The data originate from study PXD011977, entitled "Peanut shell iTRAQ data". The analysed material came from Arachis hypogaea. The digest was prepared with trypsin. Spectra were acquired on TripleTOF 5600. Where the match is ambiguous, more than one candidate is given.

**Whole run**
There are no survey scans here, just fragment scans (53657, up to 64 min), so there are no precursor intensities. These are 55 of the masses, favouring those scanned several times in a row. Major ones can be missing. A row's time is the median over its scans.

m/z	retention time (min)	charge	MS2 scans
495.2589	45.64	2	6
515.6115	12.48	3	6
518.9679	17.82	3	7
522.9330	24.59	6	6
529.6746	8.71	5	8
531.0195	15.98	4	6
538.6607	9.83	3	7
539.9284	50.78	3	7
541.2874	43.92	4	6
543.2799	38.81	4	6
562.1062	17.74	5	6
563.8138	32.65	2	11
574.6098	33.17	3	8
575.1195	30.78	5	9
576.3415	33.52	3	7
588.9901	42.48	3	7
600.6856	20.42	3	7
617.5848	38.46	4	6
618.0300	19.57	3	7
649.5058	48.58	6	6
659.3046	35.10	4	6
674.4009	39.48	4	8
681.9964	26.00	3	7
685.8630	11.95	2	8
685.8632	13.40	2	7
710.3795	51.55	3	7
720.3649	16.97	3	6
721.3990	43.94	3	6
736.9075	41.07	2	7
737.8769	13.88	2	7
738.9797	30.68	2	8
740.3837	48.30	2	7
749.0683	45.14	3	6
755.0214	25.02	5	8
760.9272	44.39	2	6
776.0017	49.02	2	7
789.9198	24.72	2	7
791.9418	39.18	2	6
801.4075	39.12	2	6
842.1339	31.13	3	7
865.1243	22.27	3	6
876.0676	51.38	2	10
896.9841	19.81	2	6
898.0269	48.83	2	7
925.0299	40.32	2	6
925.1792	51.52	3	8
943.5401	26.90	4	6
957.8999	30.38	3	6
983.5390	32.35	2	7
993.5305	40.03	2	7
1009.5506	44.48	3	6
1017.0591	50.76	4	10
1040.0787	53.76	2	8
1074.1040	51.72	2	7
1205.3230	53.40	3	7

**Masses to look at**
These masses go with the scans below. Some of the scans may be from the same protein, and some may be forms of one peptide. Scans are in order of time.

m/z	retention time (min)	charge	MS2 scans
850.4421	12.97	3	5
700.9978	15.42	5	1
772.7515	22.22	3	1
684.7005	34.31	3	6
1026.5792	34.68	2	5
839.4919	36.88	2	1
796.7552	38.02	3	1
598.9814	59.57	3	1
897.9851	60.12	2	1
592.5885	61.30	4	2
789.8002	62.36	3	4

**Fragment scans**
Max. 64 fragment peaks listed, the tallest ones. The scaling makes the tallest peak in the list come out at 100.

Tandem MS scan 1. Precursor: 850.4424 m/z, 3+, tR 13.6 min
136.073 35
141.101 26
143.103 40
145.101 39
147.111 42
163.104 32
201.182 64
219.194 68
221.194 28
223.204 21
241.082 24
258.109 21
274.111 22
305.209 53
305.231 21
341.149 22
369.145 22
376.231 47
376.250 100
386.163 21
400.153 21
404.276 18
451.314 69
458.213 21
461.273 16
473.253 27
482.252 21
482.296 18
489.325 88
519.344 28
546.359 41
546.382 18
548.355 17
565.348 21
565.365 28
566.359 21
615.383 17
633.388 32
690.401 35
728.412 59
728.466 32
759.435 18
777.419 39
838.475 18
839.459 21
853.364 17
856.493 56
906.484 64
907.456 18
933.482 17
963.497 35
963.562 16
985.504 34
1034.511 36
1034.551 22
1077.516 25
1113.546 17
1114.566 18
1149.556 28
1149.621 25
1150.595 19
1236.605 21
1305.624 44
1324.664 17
Interpreted peaks: 451.314 y1 +K(+304.21), 565.365 y2 +N, 728.412 y3 +Y, 856.493 y4 +Q, 376.250 b1 +(+304.21)-A, 489.325 b2 +I, 546.359 b3 +G, 633.388 b4 +S, 690.401 b5 +G, 906.484 b7 +SE, 963.497 b8 +G, 1034.551 b9 +A, 1149.556 b10 +D, 1236.605 b11 +S, 838.475 y4-H2O, 839.459 y4-NH3, 615.383 b4-H2O, 759.435 b6-H2O, 1305.624 b12-H2O, 258.109 int QE, 136.073 imm Y
Sequence: (+304.21)-AIGSGSEGADSSLQEQYNK(+304.21), probability 0.99
Protein: Proteasome alpha-type subunits domain-containing protein (Ahy_B09g099764, A0A444XVQ8)

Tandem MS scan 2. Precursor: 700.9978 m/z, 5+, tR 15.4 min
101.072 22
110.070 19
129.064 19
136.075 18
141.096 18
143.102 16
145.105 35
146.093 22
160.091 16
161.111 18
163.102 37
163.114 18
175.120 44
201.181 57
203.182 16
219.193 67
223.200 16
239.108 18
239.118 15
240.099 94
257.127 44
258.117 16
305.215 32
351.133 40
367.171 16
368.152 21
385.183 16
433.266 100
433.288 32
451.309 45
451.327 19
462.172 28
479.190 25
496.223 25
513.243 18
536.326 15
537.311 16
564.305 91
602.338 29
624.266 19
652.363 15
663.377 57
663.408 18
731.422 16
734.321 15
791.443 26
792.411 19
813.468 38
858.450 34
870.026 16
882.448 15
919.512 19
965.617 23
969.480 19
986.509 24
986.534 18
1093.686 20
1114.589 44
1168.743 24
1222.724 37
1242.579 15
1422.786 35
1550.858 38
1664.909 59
Interpreted peaks: 451.327 y1 +K(+304.21), 1168.743 y5, 965.617 b3 +(+304.21)-K(+304.21)LD, 1093.686 b4 +Q, 1222.724 b5 +E, 1422.786 b7 +AE, 1550.858 b8 +Q, 1664.909 b9 +N, 101.072 imm Q
Sequence: (+304.21)-K(+304.21)LDQEAEQNVINGVADGEVK(+304.21)K(+304.21), probability 0.90
Protein: Nucleolar protein 56 (Ahy_B05g075329, A0A444Z111)

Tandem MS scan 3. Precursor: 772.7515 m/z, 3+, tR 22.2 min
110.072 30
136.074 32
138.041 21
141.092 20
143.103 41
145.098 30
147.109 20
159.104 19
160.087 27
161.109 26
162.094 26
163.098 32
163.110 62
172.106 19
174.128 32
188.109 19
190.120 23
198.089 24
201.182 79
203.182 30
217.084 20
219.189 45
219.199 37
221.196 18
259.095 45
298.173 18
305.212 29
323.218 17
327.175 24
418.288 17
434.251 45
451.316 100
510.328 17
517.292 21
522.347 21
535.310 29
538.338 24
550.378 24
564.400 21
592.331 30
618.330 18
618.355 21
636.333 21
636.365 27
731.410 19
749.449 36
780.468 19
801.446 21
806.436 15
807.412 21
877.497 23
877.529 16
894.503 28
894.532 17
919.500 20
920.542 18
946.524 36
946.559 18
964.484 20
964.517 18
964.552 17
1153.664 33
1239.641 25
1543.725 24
Interpreted peaks: 451.316 y1 +K(+304.21), 564.400 y2 +L, 780.468 y4 +ES, 894.532 y5 +N, 1239.641 y8 +SEE, 434.251 b1 +(+304.21)-E, 535.310 b2 +T, 749.449 b4 +TL, 877.497 b5 +Q, 964.517 b6 +S, 517.292 b2-H2O, 618.330 b3-H2O, 731.410 b4-H2O, 946.524 b6-H2O, 305.212 tag ion
Sequence: (+304.21)-ETTLQSISEENESLK(+304.21), probability 0.99
Protein: Interactor of constitutive active ROPs 3 (Ahy_A03g016829, A0A445E4N7)

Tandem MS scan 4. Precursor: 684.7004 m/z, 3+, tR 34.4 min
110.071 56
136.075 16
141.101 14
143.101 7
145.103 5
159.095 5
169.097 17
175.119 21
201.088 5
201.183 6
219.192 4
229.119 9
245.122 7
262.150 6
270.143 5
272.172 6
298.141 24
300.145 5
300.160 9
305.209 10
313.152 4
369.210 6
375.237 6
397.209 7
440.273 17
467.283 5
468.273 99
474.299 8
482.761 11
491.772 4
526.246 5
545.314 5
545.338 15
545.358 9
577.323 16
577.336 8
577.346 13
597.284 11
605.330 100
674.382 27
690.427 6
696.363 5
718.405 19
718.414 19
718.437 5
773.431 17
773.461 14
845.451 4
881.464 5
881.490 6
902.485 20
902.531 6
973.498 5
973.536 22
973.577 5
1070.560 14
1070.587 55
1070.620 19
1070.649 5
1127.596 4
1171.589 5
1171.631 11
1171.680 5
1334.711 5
Interpreted peaks: 175.119 y1 +R, 262.150 y2 +S, 375.237 y3 +I, 474.299 y4 +V, 545.338 y5 +A, 674.382 y6 +E, 773.461 y7 +V, 902.485 y8 +E, 973.536 y9 +A, 1070.587 y10 +P, 1171.631 y11 +T, 1334.711 y12 +Y, 468.273 b1 +(+304.21)-Y, 605.330 b2 +H, 718.414 b3 +L, 881.490 b4 +Y, 491.772 b5^2 +T, 245.122 y2-NH3, 577.323 y11-H2O^2, 482.761 b5-H2O^2, 440.273 a1, 577.336 a2, 690.427 a3, 141.101 int PA-CO, 169.097 int PA, 201.088 int AE, 229.119 int EV, 270.143 int TPA, 298.141 int PAE, 397.209 int PAEV, 597.284 int PAEVEA, 110.071 imm H, 136.075 imm Y
Sequence: (+304.21)-YHLYTPAEVEAVISR, probability 0.99
Protein: Proteasome alpha-type subunits domain-containing protein (Ahy_B09g099764, A0A444XVQ8)

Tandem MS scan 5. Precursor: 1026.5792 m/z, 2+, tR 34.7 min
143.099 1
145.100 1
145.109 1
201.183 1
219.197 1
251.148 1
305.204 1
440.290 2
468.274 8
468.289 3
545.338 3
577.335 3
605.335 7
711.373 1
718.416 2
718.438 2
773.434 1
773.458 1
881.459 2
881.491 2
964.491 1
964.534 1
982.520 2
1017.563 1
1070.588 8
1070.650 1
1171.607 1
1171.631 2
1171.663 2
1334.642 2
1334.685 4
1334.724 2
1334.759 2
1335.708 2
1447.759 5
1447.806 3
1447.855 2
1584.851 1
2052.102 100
Same neutral mass as scan 4, in a different charge state and at about the same time. Shared peaks include that scan's b2, b3, b4, y5, y7, y10, y11 and y12.
Interpreted peaks: 545.338 y5, 773.458 y7 +VE, 1070.588 y10 +PAE, 1171.631 y11 +T, 1334.685 y12 +Y, 1447.759 y13 +L, 1584.851 y14 +H, 468.274 b1 +(+304.21)-Y, 605.335 b2 +H, 718.416 b3 +L, 881.491 b4 +Y, 982.520 b5 +T, 964.534 b5-H2O, 577.335 a2, 1017.563 p-H2O^2, 2052.102 p
Sequence: (+304.21)-YHLYTPAEVEAVISR, probability 0.99
Protein: Proteasome alpha-type subunits domain-containing protein (Ahy_B09g099764, A0A444XVQ8)

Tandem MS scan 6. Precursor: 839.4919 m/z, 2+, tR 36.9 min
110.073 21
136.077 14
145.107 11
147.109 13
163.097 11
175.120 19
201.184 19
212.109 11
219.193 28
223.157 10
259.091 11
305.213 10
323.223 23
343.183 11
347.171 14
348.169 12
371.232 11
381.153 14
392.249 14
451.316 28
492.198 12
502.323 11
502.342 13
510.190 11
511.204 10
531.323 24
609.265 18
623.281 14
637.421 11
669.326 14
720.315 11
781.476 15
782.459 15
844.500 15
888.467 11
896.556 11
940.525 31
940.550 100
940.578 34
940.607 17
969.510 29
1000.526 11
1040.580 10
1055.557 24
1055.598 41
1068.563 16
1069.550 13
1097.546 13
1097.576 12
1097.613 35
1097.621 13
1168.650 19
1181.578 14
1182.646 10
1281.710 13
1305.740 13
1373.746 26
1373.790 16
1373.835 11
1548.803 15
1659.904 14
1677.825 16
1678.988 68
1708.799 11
Interpreted peaks: 175.120 y1 +R, 502.342 y4 +TIL, 844.500 y8, 392.249 b1 +(+304.21)-S, 940.550 y9-NH3, 305.213 tag ion
Sequence: (+304.21)-SISEIGGIDTILR, probability 0.90
Protein: Armadillo repeat-containing protein (Ahy_B10g106459, A0A444XAY4)

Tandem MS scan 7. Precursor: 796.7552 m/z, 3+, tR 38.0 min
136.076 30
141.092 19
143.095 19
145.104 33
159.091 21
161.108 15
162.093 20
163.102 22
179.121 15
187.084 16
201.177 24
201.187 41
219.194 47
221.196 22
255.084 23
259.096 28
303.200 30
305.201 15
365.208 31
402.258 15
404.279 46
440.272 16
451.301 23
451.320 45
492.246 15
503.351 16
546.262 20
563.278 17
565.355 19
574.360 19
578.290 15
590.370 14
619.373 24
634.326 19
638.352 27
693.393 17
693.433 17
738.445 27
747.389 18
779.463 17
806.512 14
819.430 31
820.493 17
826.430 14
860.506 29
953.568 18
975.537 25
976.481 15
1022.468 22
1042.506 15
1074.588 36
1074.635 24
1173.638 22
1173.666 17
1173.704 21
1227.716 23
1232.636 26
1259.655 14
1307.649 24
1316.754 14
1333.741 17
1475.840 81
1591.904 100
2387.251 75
Interpreted peaks: 451.320 y1 +K(+304.21), 693.433 y3 +NQ, 806.512 y4 +L, 953.568 y5 +F, 638.352 b3 +(+304.21)-SM(+15.99)V, 1022.468 b7, 1307.649 b9 +WV, 159.091 imm W
Sequence: (+304.21)-SM(+15.99)VPDDGWVQFLNQK(+304.21), probability 0.90
Protein: Sucrose-phosphatase (Ahy_A02g005746, A0A445E7P4)

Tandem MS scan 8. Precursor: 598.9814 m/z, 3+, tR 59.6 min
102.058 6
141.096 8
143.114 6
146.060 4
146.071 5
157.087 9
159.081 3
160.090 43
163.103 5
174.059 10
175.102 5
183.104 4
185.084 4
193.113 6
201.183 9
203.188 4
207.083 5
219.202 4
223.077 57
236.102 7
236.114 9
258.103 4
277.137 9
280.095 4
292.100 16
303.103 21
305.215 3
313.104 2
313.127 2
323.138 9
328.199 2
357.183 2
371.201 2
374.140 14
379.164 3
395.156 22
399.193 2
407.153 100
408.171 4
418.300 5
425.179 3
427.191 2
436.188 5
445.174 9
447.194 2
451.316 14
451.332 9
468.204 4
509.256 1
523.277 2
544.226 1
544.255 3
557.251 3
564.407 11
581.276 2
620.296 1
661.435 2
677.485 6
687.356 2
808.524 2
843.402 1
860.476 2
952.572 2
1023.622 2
Interpreted peaks: 451.316 y1 +K(+304.21), 564.407 y2 +L, 677.485 y3 +L, 808.524 y4 +M, 952.572 y6 +GS, 1023.622 y7 +A, 174.059 b1 +(+42.01)-M, 303.103 b2 +E, 374.140 b3 +A, 445.174 b4 +A, 843.402 b8, 305.215 tag ion
Sequence: (+42.01)-MEAAVIDAGSMLLK(+304.21), probability 0.99
Protein: Actin-related protein 7 (Ahy_A08g040381, A0A445BZ10)

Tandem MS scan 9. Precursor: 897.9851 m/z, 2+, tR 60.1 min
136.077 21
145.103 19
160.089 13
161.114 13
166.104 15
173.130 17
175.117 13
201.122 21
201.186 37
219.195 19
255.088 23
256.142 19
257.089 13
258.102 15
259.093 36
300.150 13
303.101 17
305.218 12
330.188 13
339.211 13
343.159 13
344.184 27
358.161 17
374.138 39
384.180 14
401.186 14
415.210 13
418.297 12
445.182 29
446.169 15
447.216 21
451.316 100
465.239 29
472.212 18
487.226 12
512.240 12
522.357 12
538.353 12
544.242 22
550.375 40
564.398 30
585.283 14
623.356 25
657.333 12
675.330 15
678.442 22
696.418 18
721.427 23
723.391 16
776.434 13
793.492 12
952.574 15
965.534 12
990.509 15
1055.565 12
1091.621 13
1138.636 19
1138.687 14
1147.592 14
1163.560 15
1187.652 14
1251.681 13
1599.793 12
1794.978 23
Same neutral mass as scan 8, at another charge. Shared peaks include that scan's b2, b3, b4, y1, y2 and y6.
Interpreted peaks: 451.316 y1 +K(+304.21), 564.398 y2 +L, 952.574 y6, 1138.636 y8 +DA, 303.101 b2 +(+42.01)-ME, 374.138 b3 +A, 445.182 b4 +A, 544.242 b5 +V, 657.333 b6 +I
Sequence: (+42.01)-MEAAVIDAGSMLLK(+304.21), probability 0.99
Protein: Actin-related protein 7 (Ahy_A08g040381, A0A445BZ10)

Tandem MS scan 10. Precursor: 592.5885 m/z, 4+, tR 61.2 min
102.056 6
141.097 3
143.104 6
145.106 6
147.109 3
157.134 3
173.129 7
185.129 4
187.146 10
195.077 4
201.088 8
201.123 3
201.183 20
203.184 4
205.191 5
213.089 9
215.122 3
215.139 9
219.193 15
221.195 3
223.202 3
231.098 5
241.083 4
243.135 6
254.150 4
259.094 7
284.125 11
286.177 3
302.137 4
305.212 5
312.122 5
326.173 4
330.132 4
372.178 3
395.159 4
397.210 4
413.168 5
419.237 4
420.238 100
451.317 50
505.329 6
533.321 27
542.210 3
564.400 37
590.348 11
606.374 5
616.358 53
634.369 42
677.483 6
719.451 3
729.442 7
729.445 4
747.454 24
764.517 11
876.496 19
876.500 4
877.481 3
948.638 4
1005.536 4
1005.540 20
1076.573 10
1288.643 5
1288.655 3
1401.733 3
Interpreted peaks: 451.317 y1 +K(+304.21), 564.400 y2 +L, 677.483 y3 +I, 764.517 y4 +S, 948.638 y6 +AL, 420.238 b1 +(+304.21)-D, 533.321 b2 +L, 634.369 b3 +T, 747.454 b4 +L, 876.500 b5 +E, 1005.540 b6 +E, 1076.573 b7 +A, 616.358 b3-H2O, 729.445 b4-H2O, 1288.655 b9-H2O, 1401.733 b10-H2O, 505.329 a2, 606.374 a3, 157.134 int IA-CO, 173.129 int LS-CO, 185.129 int IA, 187.146 int LT-CO, 201.088 int EA, 201.123 int LS, 213.089 int ET-H2O, 215.139 int LT, 231.098 int ET, 241.083 int EE-H2O, 243.135 int LE, 259.094 int EE, 286.177 int TIA, 372.178 int LEE, 102.056 imm E, 305.212 tag ion
Sequence: (+304.21)-DLTLEEAETIALSILK(+304.21), probability 0.99
Protein: Proteasome alpha-type subunits domain-containing protein (Ahy_B09g099764, A0A444XVQ8)

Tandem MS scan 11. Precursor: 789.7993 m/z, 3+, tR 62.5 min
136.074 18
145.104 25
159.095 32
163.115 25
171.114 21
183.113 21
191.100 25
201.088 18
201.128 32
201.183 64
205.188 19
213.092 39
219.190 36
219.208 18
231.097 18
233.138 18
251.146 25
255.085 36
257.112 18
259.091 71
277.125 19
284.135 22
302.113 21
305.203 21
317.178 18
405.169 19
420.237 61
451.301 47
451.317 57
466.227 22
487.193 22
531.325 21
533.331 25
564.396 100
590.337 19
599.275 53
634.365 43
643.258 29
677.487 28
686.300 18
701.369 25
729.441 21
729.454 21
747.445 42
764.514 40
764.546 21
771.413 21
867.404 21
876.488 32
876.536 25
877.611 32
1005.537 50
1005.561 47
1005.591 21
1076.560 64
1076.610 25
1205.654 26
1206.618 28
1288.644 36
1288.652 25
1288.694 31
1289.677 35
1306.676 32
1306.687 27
The same neutral mass as scan 10, in a different charge state. The peaks in common include that scan's b4, b5, b6, b7, y1, y2, y3 and y4.
Interpreted peaks: 451.317 y1 +K(+304.21), 564.396 y2 +L, 677.487 y3 +I, 764.514 y4 +S, 877.611 y5 +L, 420.237 b1 +(+304.21)-D, 533.331 b2 +L, 634.365 b3 +T, 747.445 b4 +L, 876.488 b5 +E, 1005.537 b6 +E, 1076.560 b7 +A, 1306.676 b9 +ET, 729.441 b4-H2O, 1288.652 b9-H2O
Sequence: (+304.21)-DLTLEEAETIALSILK(+304.21), probability 0.99
Protein: Proteasome alpha-type subunits domain-containing protein (Ahy_B09g099764, A0A444XVQ8)

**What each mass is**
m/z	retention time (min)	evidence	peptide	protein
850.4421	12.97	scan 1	(+304.21)-AIGSGSEGADSSLQEQYNK(+304.21)	Proteasome alpha-type subunits domain-containing protein (A0A444XVQ8)
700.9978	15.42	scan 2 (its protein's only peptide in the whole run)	(+304.21)-K(+304.21)LDQEAEQNVINGVADGEVK(+304.21)K(+304.21)	Nucleolar protein 56 (A0A444Z111) (rests on one peptide)
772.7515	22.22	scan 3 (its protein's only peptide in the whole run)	(+304.21)-ETTLQSISEENESLK(+304.21)	Interactor of constitutive active ROPs 3 (A0A445E4N7) (rests on one peptide)
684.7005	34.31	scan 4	(+304.21)-YHLYTPAEVEAVISR	Proteasome alpha-type subunits domain-containing protein (A0A444XVQ8)
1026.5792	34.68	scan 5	(+304.21)-YHLYTPAEVEAVISR	Proteasome alpha-type subunits domain-containing protein (A0A444XVQ8)
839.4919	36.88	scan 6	(+304.21)-SISEIGGIDTILR	Armadillo repeat-containing protein (A0A444XAY4)
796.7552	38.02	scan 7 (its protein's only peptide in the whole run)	(+304.21)-SM(+15.99)VPDDGWVQFLNQK(+304.21)	Sucrose-phosphatase (A0A445E7P4) (rests on one peptide)
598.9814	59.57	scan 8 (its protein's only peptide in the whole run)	(+42.01)-MEAAVIDAGSMLLK(+304.21)	Actin-related protein 7 (A0A445BZ10) (rests on one peptide)
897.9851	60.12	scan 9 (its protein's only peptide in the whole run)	(+42.01)-MEAAVIDAGSMLLK(+304.21)	Actin-related protein 7 (A0A445BZ10) (rests on one peptide)
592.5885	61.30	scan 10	(+304.21)-DLTLEEAETIALSILK(+304.21)	Proteasome alpha-type subunits domain-containing protein (A0A444XVQ8)
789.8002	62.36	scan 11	(+304.21)-DLTLEEAETIALSILK(+304.21)	Proteasome alpha-type subunits domain-containing protein (A0A444XVQ8)

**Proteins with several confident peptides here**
- Scans 1, 4, 5, 10 and 11: 3 peptides of Proteasome alpha-type subunits domain-containing protein (Ahy_B09g099764, A0A444XVQ8). These scans cover residues 285-319 and 340-354 of its 355 residues.